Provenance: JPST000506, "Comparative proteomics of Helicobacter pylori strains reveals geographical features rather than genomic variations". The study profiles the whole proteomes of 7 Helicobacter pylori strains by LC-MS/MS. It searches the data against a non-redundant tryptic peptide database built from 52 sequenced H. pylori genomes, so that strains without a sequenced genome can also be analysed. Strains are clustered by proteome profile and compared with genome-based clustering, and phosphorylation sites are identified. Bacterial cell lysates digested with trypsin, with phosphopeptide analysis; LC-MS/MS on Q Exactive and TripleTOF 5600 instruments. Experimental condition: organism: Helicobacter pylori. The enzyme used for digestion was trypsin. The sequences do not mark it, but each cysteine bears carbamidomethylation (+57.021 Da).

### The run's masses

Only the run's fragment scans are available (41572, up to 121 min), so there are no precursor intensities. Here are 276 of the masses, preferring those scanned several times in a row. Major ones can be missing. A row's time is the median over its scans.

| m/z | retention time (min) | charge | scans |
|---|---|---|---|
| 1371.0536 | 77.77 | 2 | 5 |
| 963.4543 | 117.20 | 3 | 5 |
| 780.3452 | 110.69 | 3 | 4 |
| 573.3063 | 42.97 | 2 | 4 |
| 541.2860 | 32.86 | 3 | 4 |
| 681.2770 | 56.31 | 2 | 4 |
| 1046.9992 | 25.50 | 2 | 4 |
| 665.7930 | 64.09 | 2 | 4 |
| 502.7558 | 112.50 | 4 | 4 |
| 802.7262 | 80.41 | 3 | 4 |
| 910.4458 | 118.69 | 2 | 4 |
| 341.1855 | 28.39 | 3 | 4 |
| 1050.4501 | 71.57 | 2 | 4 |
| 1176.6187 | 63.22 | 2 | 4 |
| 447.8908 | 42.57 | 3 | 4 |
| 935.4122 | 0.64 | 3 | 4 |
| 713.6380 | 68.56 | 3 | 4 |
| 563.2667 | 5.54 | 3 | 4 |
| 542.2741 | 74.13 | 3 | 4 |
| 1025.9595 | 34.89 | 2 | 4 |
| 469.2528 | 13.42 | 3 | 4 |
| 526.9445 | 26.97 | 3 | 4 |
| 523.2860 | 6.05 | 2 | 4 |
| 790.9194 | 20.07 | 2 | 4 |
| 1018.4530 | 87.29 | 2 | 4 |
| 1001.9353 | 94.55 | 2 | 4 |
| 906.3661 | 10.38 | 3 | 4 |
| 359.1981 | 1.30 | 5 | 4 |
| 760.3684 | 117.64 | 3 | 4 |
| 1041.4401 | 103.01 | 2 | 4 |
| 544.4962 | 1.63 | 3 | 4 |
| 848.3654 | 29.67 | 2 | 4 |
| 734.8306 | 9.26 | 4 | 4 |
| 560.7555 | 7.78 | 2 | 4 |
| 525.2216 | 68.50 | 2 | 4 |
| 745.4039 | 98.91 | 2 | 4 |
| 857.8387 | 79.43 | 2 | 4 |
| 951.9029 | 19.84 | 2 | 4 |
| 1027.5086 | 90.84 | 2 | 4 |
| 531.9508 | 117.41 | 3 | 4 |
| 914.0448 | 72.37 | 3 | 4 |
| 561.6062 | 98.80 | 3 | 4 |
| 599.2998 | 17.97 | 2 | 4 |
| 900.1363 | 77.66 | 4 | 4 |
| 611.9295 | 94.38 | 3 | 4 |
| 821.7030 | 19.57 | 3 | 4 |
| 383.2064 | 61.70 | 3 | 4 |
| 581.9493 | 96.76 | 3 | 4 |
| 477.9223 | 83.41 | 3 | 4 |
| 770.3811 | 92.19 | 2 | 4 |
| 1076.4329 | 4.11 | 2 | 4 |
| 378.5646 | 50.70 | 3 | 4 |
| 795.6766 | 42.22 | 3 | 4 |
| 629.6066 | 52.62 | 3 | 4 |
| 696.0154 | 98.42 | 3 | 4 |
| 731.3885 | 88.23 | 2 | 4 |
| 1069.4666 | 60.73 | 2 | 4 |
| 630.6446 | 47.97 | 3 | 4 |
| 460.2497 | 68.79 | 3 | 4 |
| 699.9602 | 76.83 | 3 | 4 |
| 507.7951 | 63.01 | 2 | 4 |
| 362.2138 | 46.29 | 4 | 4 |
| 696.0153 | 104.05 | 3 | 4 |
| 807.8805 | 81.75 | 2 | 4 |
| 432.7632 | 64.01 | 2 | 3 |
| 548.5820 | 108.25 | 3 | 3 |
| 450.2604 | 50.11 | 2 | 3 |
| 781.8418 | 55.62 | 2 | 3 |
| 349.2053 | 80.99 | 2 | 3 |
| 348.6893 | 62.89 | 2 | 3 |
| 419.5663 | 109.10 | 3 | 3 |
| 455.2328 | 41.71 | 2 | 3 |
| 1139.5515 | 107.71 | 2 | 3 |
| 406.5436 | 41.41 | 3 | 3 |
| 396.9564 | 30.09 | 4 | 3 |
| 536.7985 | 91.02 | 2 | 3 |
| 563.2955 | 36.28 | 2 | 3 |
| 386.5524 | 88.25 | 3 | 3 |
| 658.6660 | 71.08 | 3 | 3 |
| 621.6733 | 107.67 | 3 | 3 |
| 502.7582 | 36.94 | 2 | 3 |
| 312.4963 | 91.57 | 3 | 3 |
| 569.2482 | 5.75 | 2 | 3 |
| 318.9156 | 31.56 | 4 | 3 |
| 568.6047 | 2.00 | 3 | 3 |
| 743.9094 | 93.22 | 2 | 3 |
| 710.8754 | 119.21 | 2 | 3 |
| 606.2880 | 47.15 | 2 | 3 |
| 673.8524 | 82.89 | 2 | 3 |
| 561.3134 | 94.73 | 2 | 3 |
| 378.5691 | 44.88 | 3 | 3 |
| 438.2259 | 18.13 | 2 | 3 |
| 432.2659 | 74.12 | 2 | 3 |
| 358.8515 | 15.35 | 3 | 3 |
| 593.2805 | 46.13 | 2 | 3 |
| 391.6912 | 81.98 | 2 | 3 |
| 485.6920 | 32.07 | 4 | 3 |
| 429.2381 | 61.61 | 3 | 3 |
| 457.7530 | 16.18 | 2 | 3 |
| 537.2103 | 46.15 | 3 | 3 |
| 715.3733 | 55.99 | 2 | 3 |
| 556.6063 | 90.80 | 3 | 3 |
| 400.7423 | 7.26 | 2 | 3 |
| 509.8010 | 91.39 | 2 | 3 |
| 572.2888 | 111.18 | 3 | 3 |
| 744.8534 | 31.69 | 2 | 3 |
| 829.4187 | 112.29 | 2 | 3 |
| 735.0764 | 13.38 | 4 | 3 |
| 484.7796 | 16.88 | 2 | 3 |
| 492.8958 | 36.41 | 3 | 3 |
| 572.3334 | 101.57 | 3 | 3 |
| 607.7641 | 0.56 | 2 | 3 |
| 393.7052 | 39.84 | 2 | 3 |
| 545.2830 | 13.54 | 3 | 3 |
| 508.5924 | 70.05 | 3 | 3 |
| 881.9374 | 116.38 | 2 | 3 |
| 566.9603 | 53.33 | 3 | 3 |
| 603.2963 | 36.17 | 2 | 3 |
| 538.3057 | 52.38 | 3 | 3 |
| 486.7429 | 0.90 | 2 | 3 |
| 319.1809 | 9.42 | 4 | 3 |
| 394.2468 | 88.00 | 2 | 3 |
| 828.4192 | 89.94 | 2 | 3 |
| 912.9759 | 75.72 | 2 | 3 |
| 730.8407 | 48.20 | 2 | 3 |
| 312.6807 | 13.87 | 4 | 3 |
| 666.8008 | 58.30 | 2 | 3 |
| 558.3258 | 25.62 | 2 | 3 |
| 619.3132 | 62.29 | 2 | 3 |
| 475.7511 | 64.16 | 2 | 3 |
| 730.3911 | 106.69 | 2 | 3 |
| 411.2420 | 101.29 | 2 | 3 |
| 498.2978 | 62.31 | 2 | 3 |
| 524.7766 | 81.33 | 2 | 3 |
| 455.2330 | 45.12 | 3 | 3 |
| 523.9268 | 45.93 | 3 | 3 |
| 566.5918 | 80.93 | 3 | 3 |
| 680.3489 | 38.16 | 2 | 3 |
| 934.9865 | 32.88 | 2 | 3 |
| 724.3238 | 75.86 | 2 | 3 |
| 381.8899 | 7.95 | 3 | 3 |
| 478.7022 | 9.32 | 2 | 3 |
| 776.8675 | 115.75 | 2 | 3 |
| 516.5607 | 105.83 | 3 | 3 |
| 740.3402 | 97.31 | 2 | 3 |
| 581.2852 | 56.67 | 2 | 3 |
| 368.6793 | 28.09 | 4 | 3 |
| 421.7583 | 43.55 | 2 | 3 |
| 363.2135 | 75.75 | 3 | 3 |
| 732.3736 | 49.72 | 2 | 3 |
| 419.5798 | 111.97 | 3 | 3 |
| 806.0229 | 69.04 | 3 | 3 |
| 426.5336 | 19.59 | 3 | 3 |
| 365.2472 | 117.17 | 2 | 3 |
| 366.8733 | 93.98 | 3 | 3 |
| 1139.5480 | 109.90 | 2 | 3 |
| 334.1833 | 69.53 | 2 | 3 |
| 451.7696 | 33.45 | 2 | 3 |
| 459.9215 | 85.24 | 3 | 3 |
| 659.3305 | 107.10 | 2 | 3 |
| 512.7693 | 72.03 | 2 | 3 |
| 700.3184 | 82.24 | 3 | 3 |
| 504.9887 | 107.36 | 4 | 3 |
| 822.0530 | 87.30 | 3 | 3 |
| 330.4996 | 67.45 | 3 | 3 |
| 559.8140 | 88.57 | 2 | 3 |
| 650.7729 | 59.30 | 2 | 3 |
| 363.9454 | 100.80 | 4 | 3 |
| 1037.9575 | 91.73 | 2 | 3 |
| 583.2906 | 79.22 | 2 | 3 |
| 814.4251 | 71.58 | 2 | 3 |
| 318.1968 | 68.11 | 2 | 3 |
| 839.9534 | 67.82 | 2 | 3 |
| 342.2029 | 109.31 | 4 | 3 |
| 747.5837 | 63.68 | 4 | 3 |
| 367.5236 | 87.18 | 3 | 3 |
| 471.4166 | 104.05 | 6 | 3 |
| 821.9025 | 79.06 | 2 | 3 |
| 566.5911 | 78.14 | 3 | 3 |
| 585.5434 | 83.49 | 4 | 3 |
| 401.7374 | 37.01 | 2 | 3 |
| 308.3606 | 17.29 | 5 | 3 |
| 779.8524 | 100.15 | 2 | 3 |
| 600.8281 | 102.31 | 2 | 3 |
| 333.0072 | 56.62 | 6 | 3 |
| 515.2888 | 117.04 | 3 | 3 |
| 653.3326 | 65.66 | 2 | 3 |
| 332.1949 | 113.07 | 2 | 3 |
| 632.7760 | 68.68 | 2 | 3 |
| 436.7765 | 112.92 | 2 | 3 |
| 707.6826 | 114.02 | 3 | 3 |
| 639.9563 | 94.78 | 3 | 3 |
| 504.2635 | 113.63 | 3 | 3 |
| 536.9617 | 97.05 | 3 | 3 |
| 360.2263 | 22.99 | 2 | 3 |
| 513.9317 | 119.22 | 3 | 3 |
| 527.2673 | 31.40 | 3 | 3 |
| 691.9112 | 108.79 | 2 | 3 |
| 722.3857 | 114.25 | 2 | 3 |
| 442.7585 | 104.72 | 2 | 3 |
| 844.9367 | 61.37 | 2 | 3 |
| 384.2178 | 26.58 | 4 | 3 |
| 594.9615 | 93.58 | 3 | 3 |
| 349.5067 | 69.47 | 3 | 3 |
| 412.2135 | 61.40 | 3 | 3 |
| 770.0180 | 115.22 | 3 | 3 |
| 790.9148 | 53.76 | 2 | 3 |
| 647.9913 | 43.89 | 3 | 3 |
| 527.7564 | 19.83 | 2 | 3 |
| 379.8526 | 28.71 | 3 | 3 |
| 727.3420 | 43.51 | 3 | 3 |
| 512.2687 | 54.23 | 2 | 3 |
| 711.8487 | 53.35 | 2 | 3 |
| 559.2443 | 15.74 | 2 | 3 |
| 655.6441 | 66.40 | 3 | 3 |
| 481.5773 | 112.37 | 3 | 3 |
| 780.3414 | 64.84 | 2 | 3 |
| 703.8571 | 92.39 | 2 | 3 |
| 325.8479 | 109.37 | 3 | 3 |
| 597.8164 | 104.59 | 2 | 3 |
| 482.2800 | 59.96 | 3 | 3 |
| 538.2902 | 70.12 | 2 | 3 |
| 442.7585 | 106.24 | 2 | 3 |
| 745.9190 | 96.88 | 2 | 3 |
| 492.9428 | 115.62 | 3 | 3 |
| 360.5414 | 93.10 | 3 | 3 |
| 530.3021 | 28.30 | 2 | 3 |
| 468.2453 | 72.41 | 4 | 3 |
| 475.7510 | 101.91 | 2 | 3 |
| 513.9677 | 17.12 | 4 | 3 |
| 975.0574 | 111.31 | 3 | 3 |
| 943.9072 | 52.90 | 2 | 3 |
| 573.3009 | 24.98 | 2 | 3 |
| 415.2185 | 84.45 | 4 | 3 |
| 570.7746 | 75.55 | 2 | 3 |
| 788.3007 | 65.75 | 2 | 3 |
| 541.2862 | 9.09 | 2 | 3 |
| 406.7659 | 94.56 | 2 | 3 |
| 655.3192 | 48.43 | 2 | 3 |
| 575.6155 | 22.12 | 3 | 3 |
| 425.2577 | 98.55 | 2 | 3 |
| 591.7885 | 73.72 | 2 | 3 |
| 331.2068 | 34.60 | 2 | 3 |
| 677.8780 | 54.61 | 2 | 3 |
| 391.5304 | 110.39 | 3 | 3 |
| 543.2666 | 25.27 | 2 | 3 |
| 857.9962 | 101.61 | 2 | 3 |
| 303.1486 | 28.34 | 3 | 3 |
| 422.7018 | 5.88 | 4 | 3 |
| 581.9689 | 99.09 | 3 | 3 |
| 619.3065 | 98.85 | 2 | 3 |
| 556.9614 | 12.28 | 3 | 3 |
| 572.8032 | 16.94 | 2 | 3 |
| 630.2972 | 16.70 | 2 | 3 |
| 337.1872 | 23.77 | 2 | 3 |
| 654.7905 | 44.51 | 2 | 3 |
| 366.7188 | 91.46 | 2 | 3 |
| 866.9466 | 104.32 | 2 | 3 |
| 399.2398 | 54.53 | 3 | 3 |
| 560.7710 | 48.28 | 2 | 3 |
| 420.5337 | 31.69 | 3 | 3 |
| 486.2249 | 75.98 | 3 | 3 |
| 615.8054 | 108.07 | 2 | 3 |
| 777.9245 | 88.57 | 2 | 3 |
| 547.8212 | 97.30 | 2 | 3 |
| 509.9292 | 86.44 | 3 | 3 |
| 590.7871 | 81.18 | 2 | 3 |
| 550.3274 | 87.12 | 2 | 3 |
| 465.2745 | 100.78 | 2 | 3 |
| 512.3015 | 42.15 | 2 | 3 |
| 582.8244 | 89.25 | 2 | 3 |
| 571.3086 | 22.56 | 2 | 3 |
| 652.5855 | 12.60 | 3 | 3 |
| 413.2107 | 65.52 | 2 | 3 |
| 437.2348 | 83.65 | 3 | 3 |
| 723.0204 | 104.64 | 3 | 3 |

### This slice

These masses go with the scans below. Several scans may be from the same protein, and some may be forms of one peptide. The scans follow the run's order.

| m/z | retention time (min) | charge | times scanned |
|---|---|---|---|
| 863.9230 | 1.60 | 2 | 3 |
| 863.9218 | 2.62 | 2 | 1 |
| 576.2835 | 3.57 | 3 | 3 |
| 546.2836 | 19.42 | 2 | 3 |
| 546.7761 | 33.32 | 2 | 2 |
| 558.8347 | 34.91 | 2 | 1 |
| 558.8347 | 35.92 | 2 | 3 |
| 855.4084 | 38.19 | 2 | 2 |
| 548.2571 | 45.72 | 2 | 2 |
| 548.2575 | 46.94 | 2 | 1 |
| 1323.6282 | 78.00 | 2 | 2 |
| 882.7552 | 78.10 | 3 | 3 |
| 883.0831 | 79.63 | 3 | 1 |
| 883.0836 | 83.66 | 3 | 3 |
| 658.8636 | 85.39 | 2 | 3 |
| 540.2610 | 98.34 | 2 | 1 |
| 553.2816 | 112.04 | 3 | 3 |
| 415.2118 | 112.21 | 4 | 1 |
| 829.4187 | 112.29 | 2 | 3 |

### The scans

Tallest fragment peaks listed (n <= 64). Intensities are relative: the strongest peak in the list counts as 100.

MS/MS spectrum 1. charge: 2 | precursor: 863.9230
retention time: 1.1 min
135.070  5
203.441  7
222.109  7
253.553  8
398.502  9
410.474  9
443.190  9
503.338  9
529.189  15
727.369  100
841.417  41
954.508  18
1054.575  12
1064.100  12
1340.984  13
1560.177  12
Possible peptides:
  QDSNTQVINPPNSGQK (60%)
  other (40%)
Source protein: Vacuolating cytotoxin autotransporter (vacA, A0A286P1E6), if the peptide is right
Peak labels: 529.189 = b(5)-NH3; 727.369 = y(7); 841.417 = y(8); 954.508 = y(9)

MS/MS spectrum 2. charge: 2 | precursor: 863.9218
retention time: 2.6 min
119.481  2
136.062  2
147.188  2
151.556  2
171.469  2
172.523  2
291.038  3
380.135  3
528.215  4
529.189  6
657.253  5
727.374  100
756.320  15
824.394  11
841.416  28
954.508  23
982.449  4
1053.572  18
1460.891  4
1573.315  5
Possible peptides:
  QDSNTQVINPPNSGQK (90%)
Source protein: Vacuolating cytotoxin autotransporter (vacA, A0A286P1E6)
Peak labels: 528.215 = b(5)-H2O; 529.189 = b(5)-NH3; 657.253 = b(6)-NH3; 727.374 = y(7); 756.320 = b(7)-NH3; 824.394 = y(8)-NH3; 841.416 = y(8); 954.508 = y(9); 982.449 = b(9)-H2O; 1053.572 = y(10)

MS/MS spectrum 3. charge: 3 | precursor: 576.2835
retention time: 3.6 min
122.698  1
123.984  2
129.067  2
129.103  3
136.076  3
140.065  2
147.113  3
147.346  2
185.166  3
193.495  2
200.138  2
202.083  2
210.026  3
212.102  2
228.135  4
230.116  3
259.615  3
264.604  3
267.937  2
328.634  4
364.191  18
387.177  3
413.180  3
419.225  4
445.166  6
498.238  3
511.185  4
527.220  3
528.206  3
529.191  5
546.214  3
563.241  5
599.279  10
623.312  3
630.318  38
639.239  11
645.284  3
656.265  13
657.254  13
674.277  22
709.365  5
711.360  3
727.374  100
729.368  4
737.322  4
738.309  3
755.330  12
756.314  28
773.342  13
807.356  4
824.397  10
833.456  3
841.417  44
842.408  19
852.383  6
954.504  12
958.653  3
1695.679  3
The same neutral mass as scan 2, at another charge. Recurring here: that scan's y(7), y(8) and y(9).
Possible peptides:
  QDSNTQVINPPNSGQK (99%)
Source protein: Vacuolating cytotoxin autotransporter (vacA, A0A286P1E6)
Peak labels: 129.103 = y(1)-H2O; 147.113 = y(1); 200.138 = internal QV-CO; 202.083 = internal SN; 212.102 = internal NP; 228.135 = internal QV; 230.116 = internal TQ; 364.191 = y(7)^2; 419.225 = y(4); 445.166 = b(4); 528.206 = b(5)-H2O; 529.191 = b(5)-NH3; 546.214 = b(5); 630.318 = y(6); 656.265 = b(6)-H2O; 657.254 = b(6)-NH3; 674.277 = b(6); 709.365 = y(7)-H2O; 727.374 = y(7); 755.330 = b(7)-H2O; 756.314 = b(7)-NH3; 773.342 = b(7); 824.397 = y(8)-NH3; 841.417 = y(8); 954.504 = y(9)

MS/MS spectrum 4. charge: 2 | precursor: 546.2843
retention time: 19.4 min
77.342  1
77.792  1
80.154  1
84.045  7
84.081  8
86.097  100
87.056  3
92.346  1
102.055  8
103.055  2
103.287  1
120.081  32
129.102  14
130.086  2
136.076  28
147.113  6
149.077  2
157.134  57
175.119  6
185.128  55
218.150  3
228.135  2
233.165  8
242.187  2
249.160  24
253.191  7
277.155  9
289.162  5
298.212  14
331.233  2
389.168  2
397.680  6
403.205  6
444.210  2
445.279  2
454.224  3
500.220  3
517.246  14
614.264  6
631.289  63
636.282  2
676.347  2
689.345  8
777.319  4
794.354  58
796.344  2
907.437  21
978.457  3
Possible peptides:
  LALYNNNNR (70%)
  IALYNNNNR (25%)
These differ only by I and L, which have the same mass.
Source protein: Vacuolating cytotoxin autotransporter (vacA, A0A286P1E6)
Peak labels, assuming the first: 86.097 = imm(L/I); 87.056 = imm(N); 136.076 = imm(Y); 157.134 = a(2); 175.119 = y(1); 185.128 = b(2); 249.160 = internal LY-CO; 277.155 = internal LY; 289.162 = y(2); 298.212 = b(3); 389.168 = y(6)-NH3^2; 397.680 = y(6)^2; 403.205 = y(3); 454.224 = y(7)^2; 500.220 = y(4)-NH3; 517.246 = y(4); 614.264 = y(5)-NH3; 631.289 = y(5); 794.354 = y(6); 907.437 = y(7)

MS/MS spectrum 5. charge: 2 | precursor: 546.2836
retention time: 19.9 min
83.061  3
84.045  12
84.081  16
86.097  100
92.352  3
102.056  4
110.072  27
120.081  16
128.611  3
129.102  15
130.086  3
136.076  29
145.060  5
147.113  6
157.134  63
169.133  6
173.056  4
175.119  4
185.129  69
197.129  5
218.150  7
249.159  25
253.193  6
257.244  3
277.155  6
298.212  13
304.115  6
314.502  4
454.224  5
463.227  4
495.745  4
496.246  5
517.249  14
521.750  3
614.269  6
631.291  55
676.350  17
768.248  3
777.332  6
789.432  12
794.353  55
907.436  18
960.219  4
Possible peptides:
  LALYNNNNR (70%)
  IALYNNNNR (25%)
These differ only by I and L, which have the same mass.
Source protein: Vacuolating cytotoxin autotransporter (vacA, A0A286P1E6)
Peak labels, assuming the first: 86.097 = imm(L/I); 136.076 = imm(Y); 157.134 = a(2); 175.119 = y(1); 185.129 = b(2); 249.159 = internal LY-CO; 277.155 = internal LY; 298.212 = b(3); 454.224 = y(7)^2; 517.249 = y(4); 614.269 = y(5)-NH3; 631.291 = y(5); 777.332 = y(6)-NH3; 794.353 = y(6); 907.436 = y(7)

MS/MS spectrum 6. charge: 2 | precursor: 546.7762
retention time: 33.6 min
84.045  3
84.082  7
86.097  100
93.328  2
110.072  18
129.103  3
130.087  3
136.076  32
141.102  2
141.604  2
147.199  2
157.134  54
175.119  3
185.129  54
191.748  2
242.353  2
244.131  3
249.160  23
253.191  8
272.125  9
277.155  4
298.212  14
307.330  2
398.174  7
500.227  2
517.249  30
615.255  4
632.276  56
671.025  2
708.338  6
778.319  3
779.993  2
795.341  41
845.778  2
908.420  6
Possible peptides:
  LALYN[+0.9840]NNNR (90%)
  IALYN[+0.9840]NNNR (5%)
These differ only by I and L, which have the same mass.
Source protein: Vacuolating cytotoxin autotransporter (vacA, A0A286P1E6)
Peak labels, assuming the first: 86.097 = imm(L/I); 136.076 = imm(Y); 157.134 = a(2); 175.119 = y(1); 185.129 = b(2); 249.160 = internal LY-CO; 277.155 = internal LY; 298.212 = b(3); 398.174 = y(6)^2; 500.227 = y(4)-NH3; 517.249 = y(4); 615.255 = y(5)-NH3; 632.276 = y(5); 778.319 = y(6)-NH3; 795.341 = y(6); 908.420 = y(7)

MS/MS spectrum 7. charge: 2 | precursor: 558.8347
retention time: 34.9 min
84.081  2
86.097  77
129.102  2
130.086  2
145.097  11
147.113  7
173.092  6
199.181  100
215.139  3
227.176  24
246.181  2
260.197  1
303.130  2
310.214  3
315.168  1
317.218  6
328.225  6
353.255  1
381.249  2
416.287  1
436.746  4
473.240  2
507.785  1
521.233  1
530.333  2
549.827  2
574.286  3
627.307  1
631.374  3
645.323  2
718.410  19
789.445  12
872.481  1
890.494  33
Possible peptides:
  LITASTNVAVK (99%)
Source protein: Vacuolating cytotoxin autotransporter (vacA, A0A286P1E6)
Peak labels: 84.081 = imm(K-NH3); 86.097 = imm(L/I); 129.102 = y(1)-H2O; 130.086 = y(1)-NH3; 145.097 = internal TA-CO; 147.113 = y(1); 173.092 = internal TA; 199.181 = a(2); 215.139 = internal IT; 227.176 = b(2); 246.181 = y(2); 303.130 = internal STN; 310.214 = b(3)-H2O; 315.168 = internal TNV; 317.218 = y(3); 328.225 = b(3); 381.249 = b(4)-H2O; 416.287 = y(4); 436.746 = y(9)-H2O^2; 530.333 = y(5); 549.827 = precursor-H2O^2; 631.374 = y(6); 718.410 = y(7); 789.445 = y(8); 872.481 = y(9)-H2O; 890.494 = y(9)

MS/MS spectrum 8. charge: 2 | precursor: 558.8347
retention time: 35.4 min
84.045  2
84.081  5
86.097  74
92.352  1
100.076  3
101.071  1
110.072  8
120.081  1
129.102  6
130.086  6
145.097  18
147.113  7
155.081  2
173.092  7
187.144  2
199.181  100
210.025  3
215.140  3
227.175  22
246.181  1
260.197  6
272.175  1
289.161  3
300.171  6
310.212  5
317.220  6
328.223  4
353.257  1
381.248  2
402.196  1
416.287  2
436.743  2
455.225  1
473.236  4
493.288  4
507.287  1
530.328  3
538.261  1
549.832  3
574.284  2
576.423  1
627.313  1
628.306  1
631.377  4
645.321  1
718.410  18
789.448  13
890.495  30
The same precursor as scan 7. The peaks in common include scan 7's y(2), y(3), y(4), y(5), y(6), y(7), y(8) and y(9).
Possible peptides:
  LITASTNVAVK (99%)
Source protein: Vacuolating cytotoxin autotransporter (vacA, A0A286P1E6)
Peak labels: 84.081 = imm(K-NH3); 86.097 = imm(L/I); 129.102 = y(1)-H2O; 130.086 = y(1)-NH3; 145.097 = internal TA-CO; 147.113 = y(1); 155.081 = internal TA-H2O; 173.092 = internal TA; 187.144 = internal IT-CO; 199.181 = a(2); 215.140 = internal IT; 227.175 = b(2); 246.181 = y(2); 310.212 = b(3)-H2O; 317.220 = y(3); 328.223 = b(3); 381.248 = b(4)-H2O; 402.196 = internal STNV; 416.287 = y(4); 436.743 = y(9)-H2O^2; 493.288 = y(10)-H2O^2; 530.328 = y(5); 549.832 = precursor-H2O^2; 631.377 = y(6); 718.410 = y(7); 789.448 = y(8); 890.495 = y(9)

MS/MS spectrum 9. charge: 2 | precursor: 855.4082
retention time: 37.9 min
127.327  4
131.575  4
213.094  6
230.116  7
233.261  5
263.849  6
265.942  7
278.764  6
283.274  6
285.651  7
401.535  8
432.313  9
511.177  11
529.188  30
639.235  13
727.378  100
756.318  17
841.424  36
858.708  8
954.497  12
Against scan 3, this peptide measures about 17.03 Da lighter. The peaks in common include scan 3's y(7), y(8) and y(9). Moved by the same mass: scan 3's b(5) to 529.188, b(7) to 756.318.
Possible peptides:
  [-17.0265]-QDSNTQVINPPNSGQK (90%)
Source protein: Vacuolating cytotoxin autotransporter (vacA, A0A286P1E6)
Peak labels: 230.116 = internal TQ; 511.177 = b(5)-H2O; 529.188 = b(5); 639.235 = b(6)-H2O; 727.378 = y(7); 756.318 = b(7); 841.424 = y(8); 954.497 = y(9)

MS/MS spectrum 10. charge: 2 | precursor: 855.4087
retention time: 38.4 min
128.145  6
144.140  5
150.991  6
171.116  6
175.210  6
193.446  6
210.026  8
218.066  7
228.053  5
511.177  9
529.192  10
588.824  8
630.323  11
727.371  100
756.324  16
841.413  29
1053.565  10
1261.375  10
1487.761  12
Same precursor as scan 9. The peaks in common include scan 9's b(5), b(7), y(7) and y(8).
Possible peptides:
  [-17.0265]-QDSNTQVINPPNSGQK (90%)
Source protein: Vacuolating cytotoxin autotransporter (vacA, A0A286P1E6)
Peak labels: 511.177 = b(5)-H2O; 529.192 = b(5); 630.323 = y(6); 727.371 = y(7); 756.324 = b(7); 841.413 = y(8); 1053.565 = y(10)

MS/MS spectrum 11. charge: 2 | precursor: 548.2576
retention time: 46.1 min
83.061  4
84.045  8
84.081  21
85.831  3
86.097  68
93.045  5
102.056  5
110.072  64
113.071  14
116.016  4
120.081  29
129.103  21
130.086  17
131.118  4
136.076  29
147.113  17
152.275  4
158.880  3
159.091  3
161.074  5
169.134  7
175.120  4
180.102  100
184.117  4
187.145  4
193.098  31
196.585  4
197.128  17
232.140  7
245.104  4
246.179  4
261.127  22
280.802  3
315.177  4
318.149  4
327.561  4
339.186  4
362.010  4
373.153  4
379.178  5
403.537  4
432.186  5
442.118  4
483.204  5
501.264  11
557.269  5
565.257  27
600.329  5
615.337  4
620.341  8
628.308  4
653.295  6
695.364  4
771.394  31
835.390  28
Possible peptides:
  LM[+15.9949]GNVWM[+15.9949]GR (99%)
Source protein: Vacuolating cytotoxin autotransporter (vacA, A0A286P1E6)
Peak labels: 86.097 = imm(L/I); 159.091 = imm(W); 175.120 = y(1); 197.128 = b(2)-CH4SO; 232.140 = y(2); 261.127 = b(2); 315.177 = y(3)-CH4SO; 318.149 = b(3); 379.178 = y(3); 432.186 = b(4); 483.204 = y(8)-NH3^2; 565.257 = y(4); 600.329 = y(5)-CH4SO; 771.394 = y(7)-CH4SO; 835.390 = y(7)

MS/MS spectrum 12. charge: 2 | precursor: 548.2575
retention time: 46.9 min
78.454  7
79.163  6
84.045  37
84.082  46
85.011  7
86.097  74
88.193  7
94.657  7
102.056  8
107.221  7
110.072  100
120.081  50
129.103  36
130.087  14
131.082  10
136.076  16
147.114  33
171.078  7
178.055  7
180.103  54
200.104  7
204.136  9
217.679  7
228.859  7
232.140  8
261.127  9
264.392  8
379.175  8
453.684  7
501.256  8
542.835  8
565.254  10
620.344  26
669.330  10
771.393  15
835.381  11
Same precursor as scan 11. The peaks in common include that scan's b(2), y(2), y(3), y(4) and y(7).
Possible peptides:
  LM[+15.9949]GNVWM[+15.9949]GR (98%)
Source protein: Vacuolating cytotoxin autotransporter (vacA, A0A286P1E6)
Peak labels: 86.097 = imm(L/I); 232.140 = y(2); 261.127 = b(2); 379.175 = y(3); 501.256 = y(4)-CH4SO; 565.254 = y(4); 771.393 = y(7)-CH4SO; 835.381 = y(7)

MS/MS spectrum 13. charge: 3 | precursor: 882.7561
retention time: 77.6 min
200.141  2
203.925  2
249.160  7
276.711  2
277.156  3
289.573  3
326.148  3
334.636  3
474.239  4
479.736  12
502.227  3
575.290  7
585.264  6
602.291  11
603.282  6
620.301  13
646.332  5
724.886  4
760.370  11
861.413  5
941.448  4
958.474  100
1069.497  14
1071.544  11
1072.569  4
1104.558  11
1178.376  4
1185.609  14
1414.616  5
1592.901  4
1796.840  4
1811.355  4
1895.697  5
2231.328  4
Possible peptides:
  YLGNATPAENGGNTTNLPTNATNNAR (90%)
Source protein: Vacuolating cytotoxin autotransporter (vacA, A0A286P1E6)
Peak labels: 249.160 = a(2); 277.156 = b(2); 474.239 = y(4); 479.736 = y(9)^2; 502.227 = b(5)-NH3; 575.290 = y(5); 602.291 = b(6)-H2O; 603.282 = b(6)-NH3; 620.301 = b(6); 646.332 = y(6); 760.370 = y(7); 861.413 = y(8); 941.448 = y(9)-NH3; 958.474 = y(9); 1071.544 = y(10); 1185.609 = y(11)

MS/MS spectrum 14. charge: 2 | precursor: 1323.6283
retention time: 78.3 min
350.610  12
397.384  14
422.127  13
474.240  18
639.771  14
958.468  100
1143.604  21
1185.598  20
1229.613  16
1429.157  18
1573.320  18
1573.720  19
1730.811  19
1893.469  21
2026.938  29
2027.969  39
Same neutral mass as scan 13, in a different charge state. Recurring here: that scan's y(4), y(9) and y(11).
Possible peptides:
  YLGNATPAENGGNTTNLPTNATNNAR (60%)
  other (40%)
Source protein: Vacuolating cytotoxin autotransporter (vacA, A0A286P1E6), if the peptide is right
Peak labels: 474.240 = y(4); 958.468 = y(9); 1185.598 = y(11); 2026.938 = y(20)

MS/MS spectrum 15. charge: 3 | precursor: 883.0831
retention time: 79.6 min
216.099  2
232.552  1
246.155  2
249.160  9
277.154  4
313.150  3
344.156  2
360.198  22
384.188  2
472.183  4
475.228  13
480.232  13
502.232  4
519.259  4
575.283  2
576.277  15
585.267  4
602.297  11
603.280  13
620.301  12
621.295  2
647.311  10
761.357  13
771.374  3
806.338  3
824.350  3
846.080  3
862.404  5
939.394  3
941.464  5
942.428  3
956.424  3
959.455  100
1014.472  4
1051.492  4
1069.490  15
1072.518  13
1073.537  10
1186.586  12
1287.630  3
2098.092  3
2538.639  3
Against scan 13, this peptide measures about 0.98 Da heavier. Recurring here: that scan's b(2) and b(6). Shifted by that mass: that scan's y(4) to 475.228, y(5) to 576.277, y(6) to 647.311, y(7) to 761.357, y(8) to 862.404.
Possible peptides:
  YLGNATPAENGGNTTNLPTNATN[+0.9840]NAR (80%)
  YLGNATPAENGGNTTNLPTNATNN[+0.9840]AR (20%)
Too few site-determining ions to place the modification firmly.
Source protein: Vacuolating cytotoxin autotransporter (vacA, A0A286P1E6)
Peak labels, assuming the first: 216.099 = internal NT; 246.155 = y(2); 249.160 = a(2); 277.154 = b(2); 313.150 = internal PTN; 344.156 = internal GNAT; 360.198 = y(3); 384.188 = internal NATP; 475.228 = y(4); 480.232 = y(9)^2; 502.232 = b(5)-NH3; 519.259 = b(5); 576.277 = y(5); 602.297 = b(6)-H2O; 603.280 = b(6)-NH3; 620.301 = b(6); 647.311 = y(6); 761.357 = y(7); 771.374 = b(8)-NH3; 862.404 = y(8); 942.428 = y(9)-NH3; 959.455 = y(9); 1014.472 = y(20)^2; 1072.518 = y(10); 1186.586 = y(11); 1287.630 = y(12)

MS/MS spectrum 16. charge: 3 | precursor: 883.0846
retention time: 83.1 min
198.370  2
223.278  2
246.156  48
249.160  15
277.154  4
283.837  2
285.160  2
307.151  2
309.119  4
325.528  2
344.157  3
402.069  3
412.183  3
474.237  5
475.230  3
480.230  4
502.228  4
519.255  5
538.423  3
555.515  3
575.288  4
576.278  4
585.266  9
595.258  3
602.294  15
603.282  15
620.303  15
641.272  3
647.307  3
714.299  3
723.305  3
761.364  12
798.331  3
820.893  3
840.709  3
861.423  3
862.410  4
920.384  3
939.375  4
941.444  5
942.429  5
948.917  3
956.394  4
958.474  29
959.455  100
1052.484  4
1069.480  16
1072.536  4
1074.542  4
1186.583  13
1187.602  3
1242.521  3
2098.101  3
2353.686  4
Relative to scan 13, the neutral mass is about 0.99 Da heavier. Recurring here: that scan's b(2) and b(6). Moved by the same mass: that scan's y(4) to 475.230, y(5) to 576.278, y(6) to 647.307, y(7) to 761.364, y(8) to 862.410.
Possible peptides:
  YLGNATPAENGGNTTNLPTNATNN[+0.9840]AR (90%)
Source protein: Vacuolating cytotoxin autotransporter (vacA, A0A286P1E6)
Peak labels: 246.156 = y(2); 249.160 = a(2); 277.154 = b(2); 344.157 = y(3)-NH3; 412.183 = internal PAEN; 475.230 = y(4); 480.230 = y(9)^2; 502.228 = b(5)-NH3; 519.255 = b(5); 576.278 = y(5); 602.294 = b(6)-H2O; 603.282 = b(6)-NH3; 620.303 = b(6); 647.307 = y(6); 761.364 = y(7); 862.410 = y(8); 941.444 = y(9)-H2O; 942.429 = y(9)-NH3; 959.455 = y(9); 1072.536 = y(10); 1186.583 = y(11)

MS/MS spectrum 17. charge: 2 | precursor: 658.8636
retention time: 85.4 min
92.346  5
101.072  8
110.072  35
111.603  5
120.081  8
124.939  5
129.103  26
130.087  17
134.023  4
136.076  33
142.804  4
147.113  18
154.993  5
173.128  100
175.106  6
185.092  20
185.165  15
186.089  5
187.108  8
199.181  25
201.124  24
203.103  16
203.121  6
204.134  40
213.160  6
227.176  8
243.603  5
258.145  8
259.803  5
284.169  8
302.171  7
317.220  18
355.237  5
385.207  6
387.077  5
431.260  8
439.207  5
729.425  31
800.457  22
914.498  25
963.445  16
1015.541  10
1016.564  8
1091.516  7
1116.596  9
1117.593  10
Possible peptides:
  SLTTNAANLNIGK (99%)
Source protein: Vacuolating cytotoxin autotransporter (vacA, A0A286P1E6)
Peak labels: 129.103 = y(1)-H2O; 130.087 = y(1)-NH3; 147.113 = y(1); 173.128 = a(2); 175.106 = internal TT-CO; 185.092 = internal TT-H2O; 186.089 = internal NA; 187.108 = y(2)-NH3; 201.124 = b(2); 203.103 = internal TT; 204.134 = y(2); 302.171 = b(3); 317.220 = y(3); 385.207 = b(4)-H2O; 431.260 = y(4); 729.425 = y(7); 800.457 = y(8); 914.498 = y(9); 1015.541 = y(10); 1116.596 = y(11); 1117.593 = y(11) M+1

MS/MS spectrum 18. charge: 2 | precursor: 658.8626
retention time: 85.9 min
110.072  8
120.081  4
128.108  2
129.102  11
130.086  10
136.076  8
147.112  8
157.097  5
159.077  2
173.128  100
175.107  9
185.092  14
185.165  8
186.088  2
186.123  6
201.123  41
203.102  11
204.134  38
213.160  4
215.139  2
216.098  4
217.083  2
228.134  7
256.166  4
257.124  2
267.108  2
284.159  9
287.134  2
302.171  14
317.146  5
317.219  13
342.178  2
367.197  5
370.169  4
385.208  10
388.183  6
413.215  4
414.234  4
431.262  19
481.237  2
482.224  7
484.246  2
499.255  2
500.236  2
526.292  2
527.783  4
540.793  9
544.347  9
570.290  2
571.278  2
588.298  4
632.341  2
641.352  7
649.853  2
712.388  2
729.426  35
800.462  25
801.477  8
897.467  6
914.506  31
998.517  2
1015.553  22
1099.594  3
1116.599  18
The same precursor as scan 17. Recurring here: that scan's y(2), y(3), y(4), y(7), y(8), y(9), y(10) and y(11).
Possible peptides:
  SLTTNAANLNIGK (99%)
Source protein: Vacuolating cytotoxin autotransporter (vacA, A0A286P1E6)
Peak labels: 129.102 = y(1)-H2O; 130.086 = y(1)-NH3; 147.112 = y(1); 173.128 = a(2); 175.107 = internal TT-CO; 185.092 = internal TT-H2O; 186.088 = internal NA; 186.123 = y(2)-H2O; 201.123 = b(2); 203.102 = internal TT; 204.134 = y(2); 215.139 = internal LT; 216.098 = internal TN; 228.134 = internal NL; 257.124 = internal NAA; 284.159 = b(3)-H2O; 287.134 = internal TNA; 302.171 = b(3); 317.146 = internal TTN; 317.219 = y(3); 342.178 = internal NLN; 385.208 = b(4)-H2O; 388.183 = internal TTNA; 413.215 = internal ANLN; 414.234 = y(4)-NH3; 431.262 = y(4); 499.255 = b(5)-H2O; 500.236 = b(5)-NH3; 544.347 = y(5); 570.290 = b(6)-H2O; 588.298 = b(6); 649.853 = precursor-H2O^2; 729.426 = y(7); 800.462 = y(8); 914.506 = y(9); 998.517 = y(10)-NH3; 1015.553 = y(10); 1116.599 = y(11)

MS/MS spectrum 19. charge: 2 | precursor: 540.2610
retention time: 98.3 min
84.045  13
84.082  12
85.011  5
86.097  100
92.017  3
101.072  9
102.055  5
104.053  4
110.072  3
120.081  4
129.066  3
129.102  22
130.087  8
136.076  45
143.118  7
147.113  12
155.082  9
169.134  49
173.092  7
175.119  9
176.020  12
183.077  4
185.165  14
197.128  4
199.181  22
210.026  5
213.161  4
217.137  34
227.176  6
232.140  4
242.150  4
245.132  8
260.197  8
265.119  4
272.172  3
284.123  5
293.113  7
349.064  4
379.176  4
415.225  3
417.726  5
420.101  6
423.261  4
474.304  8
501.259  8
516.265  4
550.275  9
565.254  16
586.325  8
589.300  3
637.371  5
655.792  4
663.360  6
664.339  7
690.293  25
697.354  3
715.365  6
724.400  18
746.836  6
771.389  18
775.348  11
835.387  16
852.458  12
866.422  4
Possible peptides:
  EAYEYYLK via the M+1 peak (85%)
  LMGNVWM[+15.9949]GR (10%)
More than one peptide fits the precursor and some of the fragments.
Source protein: GDP-L-fucose synthase (fcl, A0A1A9H713)
Peak labels, assuming the first: 84.045 = imm(E-H2O); 84.082 = imm(K-NH3); 86.097 = imm(L/I); 102.055 = a(1); 129.102 = y(1)-H2O; 130.087 = y(1)-NH3; 136.076 = imm(Y); 147.113 = y(1); 173.092 = a(2); 183.077 = b(2)-H2O; 260.197 = y(2); 423.261 = y(3); 586.325 = y(4); 697.354 = y(5)-H2O; 715.365 = y(5)
Further peaks fit a co-eluting peptide: ILQSYSLVR, 2+, precursor 539.82. Ions: 175.119 = y(1); 227.176 = b(2); 474.304 = y(4); 637.371 = y(5); 724.400 = y(6); 852.458 = y(7)

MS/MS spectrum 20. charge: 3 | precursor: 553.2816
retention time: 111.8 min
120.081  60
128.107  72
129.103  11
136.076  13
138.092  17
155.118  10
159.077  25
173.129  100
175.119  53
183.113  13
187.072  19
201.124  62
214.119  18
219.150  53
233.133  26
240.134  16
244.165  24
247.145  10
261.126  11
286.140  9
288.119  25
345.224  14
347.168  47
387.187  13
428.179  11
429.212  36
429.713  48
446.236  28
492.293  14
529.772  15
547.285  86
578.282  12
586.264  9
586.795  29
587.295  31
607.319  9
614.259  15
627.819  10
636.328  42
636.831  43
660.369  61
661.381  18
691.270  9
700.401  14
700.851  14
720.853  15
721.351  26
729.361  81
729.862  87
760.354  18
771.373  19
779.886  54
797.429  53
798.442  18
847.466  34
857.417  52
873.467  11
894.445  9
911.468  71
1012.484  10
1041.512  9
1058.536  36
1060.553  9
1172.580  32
Possible peptides:
  VTGEVNFNHLTVGDR (99%)
Source protein: Vacuolating cytotoxin autotransporter (vacA, A0A286P1E6)
Peak labels: 120.081 = imm(F); 159.077 = internal TG; 173.129 = a(2); 175.119 = y(1); 183.113 = b(2)-H2O; 187.072 = internal GE; 201.124 = b(2); 214.119 = internal VN; 240.134 = b(3)-H2O; 286.140 = internal GEV; 288.119 = internal TGE; 347.168 = y(3); 387.187 = b(4); 429.212 = y(4)-NH3; 446.236 = y(4); 529.772 = y(9)^2; 547.285 = y(5); 578.282 = y(10)-NH3^2; 586.795 = y(10)^2; 587.295 = y(10)^2 M+1; 627.819 = y(11)-NH3^2; 636.328 = y(11)^2; 636.831 = y(11)^2 M+1; 660.369 = y(6); 700.851 = y(12)^2; 720.853 = y(13)-NH3^2; 729.361 = y(13)^2; 729.862 = y(13)^2 M+1; 771.373 = y(14)-NH3^2; 779.886 = y(14)^2; 797.429 = y(7); 894.445 = y(8)-NH3; 911.468 = y(8); 1041.512 = y(9)-NH3; 1058.536 = y(9); 1172.580 = y(10)

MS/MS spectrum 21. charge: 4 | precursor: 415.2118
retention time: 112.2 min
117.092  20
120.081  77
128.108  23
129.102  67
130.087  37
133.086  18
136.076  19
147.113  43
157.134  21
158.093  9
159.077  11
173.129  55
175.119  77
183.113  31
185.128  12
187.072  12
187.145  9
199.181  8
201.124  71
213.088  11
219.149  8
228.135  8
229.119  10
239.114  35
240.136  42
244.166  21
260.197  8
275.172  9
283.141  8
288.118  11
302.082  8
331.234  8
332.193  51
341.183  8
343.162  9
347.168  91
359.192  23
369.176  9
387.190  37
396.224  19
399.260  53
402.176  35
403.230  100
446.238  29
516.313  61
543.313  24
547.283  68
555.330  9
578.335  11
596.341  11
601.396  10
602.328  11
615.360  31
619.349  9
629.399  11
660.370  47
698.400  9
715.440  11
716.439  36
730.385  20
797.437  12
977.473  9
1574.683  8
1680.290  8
The same neutral mass as scan 20, in a different charge state and at about the same time. Recurring here: that scan's b(2), b(4), y(1), y(3), y(4), y(5), y(6) and y(7).
Possible peptides:
  VTGEVNFNHLTVGDR (99%)
Source protein: Vacuolating cytotoxin autotransporter (vacA, A0A286P1E6)
Peak labels: 120.081 = imm(F); 158.093 = y(1)-NH3; 173.129 = a(2); 175.119 = y(1); 183.113 = b(2)-H2O; 201.124 = b(2); 240.136 = b(3)-H2O; 288.118 = internal TGE; 343.162 = internal EVN; 347.168 = y(3); 359.192 = a(4); 369.176 = b(4)-H2O; 387.190 = b(4); 446.238 = y(4); 547.283 = y(5); 660.370 = y(6); 797.437 = y(7)

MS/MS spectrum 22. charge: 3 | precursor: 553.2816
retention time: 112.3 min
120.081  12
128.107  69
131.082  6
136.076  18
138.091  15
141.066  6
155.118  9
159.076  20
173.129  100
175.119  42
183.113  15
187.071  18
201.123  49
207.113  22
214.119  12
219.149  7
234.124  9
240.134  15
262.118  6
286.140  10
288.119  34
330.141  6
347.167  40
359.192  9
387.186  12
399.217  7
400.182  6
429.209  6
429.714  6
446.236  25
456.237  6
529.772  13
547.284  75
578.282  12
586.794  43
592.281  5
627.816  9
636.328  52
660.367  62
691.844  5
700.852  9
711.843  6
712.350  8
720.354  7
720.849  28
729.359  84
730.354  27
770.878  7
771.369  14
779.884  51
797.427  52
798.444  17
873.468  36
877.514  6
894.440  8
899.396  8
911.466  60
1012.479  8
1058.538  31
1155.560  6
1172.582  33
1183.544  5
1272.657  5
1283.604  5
The same precursor as scan 20. Recurring here: scan 20's y(9), y(9)^2, y(10), y(10)^2, y(11)^2, y(12)^2, y(13)^2 and y(14)^2.
Possible peptides:
  VTGEVNFNHLTVGDR (99%)
Source protein: Vacuolating cytotoxin autotransporter (vacA, A0A286P1E6)
Peak labels: 120.081 = imm(F); 131.082 = internal TG-CO; 141.066 = internal TG-H2O; 159.076 = internal TG; 173.129 = a(2); 175.119 = y(1); 183.113 = b(2)-H2O; 187.071 = internal GE; 201.123 = b(2); 214.119 = internal VN; 234.124 = internal NF-CO; 240.134 = b(3)-H2O; 262.118 = internal NF; 286.140 = internal GEV; 288.119 = internal TGE; 330.141 = y(3)-NH3; 347.167 = y(3); 359.192 = a(4); 387.186 = b(4); 399.217 = y(7)^2; 400.182 = internal GEVN; 429.209 = y(4)-NH3; 446.236 = y(4); 456.237 = y(8)^2; 529.772 = y(9)^2; 547.284 = y(5); 578.282 = y(10)-NH3^2; 586.794 = y(10)^2; 627.816 = y(11)-NH3^2; 636.328 = y(11)^2; 660.367 = y(6); 691.844 = y(12)-H2O^2; 700.852 = y(12)^2; 720.354 = y(13)-H2O^2; 720.849 = y(13)-NH3^2; 729.359 = y(13)^2; 770.878 = y(14)-H2O^2; 771.369 = y(14)-NH3^2; 779.884 = y(14)^2; 797.427 = y(7); 894.440 = y(8)-NH3; 911.466 = y(8); 1058.538 = y(9); 1155.560 = y(10)-NH3; 1172.582 = y(10)

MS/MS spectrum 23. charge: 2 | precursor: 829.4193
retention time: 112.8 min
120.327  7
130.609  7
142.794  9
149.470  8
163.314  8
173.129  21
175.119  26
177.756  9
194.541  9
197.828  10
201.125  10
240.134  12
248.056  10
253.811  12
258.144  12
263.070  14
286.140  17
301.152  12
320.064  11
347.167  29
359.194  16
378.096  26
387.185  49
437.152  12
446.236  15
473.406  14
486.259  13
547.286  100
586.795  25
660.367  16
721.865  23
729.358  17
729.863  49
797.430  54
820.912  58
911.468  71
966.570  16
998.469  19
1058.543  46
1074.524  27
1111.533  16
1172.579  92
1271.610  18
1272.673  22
The same neutral mass as scan 20, at another charge. The peaks in common include that scan's y(5), y(6), y(7), y(8), y(9), y(10), y(10)^2 and y(13)^2.
Possible peptides:
  VTGEVNFNHLTVGDR (99%)
Source protein: Vacuolating cytotoxin autotransporter (vacA, A0A286P1E6)
Peak labels: 173.129 = a(2); 175.119 = y(1); 201.125 = b(2); 240.134 = b(3)-H2O; 258.144 = b(3); 286.140 = internal GEV; 347.167 = y(3); 359.194 = a(4); 387.185 = b(4); 446.236 = y(4); 486.259 = b(5); 547.286 = y(5); 586.795 = y(10)^2; 660.367 = y(6); 729.358 = y(13)^2; 797.430 = y(7); 820.912 = precursor-NH3^2; 911.468 = y(8); 998.469 = b(9); 1058.543 = y(9); 1172.579 = y(10)

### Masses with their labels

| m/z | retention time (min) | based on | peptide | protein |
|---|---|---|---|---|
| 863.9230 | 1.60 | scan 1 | QDSNTQVINPPNSGQK (uncertain) | vacA, if the peptide is right |
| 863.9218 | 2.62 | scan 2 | QDSNTQVINPPNSGQK | vacA |
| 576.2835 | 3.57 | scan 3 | QDSNTQVINPPNSGQK | vacA |
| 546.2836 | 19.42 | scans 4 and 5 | LALYNNNNR (I or L uncertain) | vacA |
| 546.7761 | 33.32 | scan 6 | LALYN[+0.9840]NNNR | vacA |
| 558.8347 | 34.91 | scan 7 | LITASTNVAVK | vacA |
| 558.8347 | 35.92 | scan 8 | LITASTNVAVK | vacA |
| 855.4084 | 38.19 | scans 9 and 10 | [-17.0265]-QDSNTQVINPPNSGQK | vacA |
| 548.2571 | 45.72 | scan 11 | LM[+15.9949]GNVWM[+15.9949]GR | vacA |
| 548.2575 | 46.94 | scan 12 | LM[+15.9949]GNVWM[+15.9949]GR | vacA |
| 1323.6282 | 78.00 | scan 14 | YLGNATPAENGGNTTNLPTNATNNAR (uncertain) | vacA, if the peptide is right |
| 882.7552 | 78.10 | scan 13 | YLGNATPAENGGNTTNLPTNATNNAR | vacA |
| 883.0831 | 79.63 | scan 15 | YLGNATPAENGGNTTNLPTNATN[+0.9840]NAR (site uncertain) | vacA |
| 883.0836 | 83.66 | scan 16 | YLGNATPAENGGNTTNLPTNATNN[+0.9840]AR | vacA |
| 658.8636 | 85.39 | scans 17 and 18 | SLTTNAANLNIGK | vacA |
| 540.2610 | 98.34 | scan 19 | EAYEYYLK via the M+1 peak | fcl |
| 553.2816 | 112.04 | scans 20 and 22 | VTGEVNFNHLTVGDR | vacA |
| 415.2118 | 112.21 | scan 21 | VTGEVNFNHLTVGDR | vacA |
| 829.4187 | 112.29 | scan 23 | VTGEVNFNHLTVGDR | vacA |

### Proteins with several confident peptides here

- Scans 2, 3, 4, 5, 6, 7, 8, 9, 10, 11, 12, 13, 15, 16, 17, 18, 20, 21, 22 and 23: 7 peptides of Vacuolating cytotoxin autotransporter (vacA, A0A286P1E6). These scans cover residues 253-261, 281-295, 357-372, 414-426, 536-546, 762-770 and 827-852 of its 1291 residues. Scans 1 and 14 may belong here too.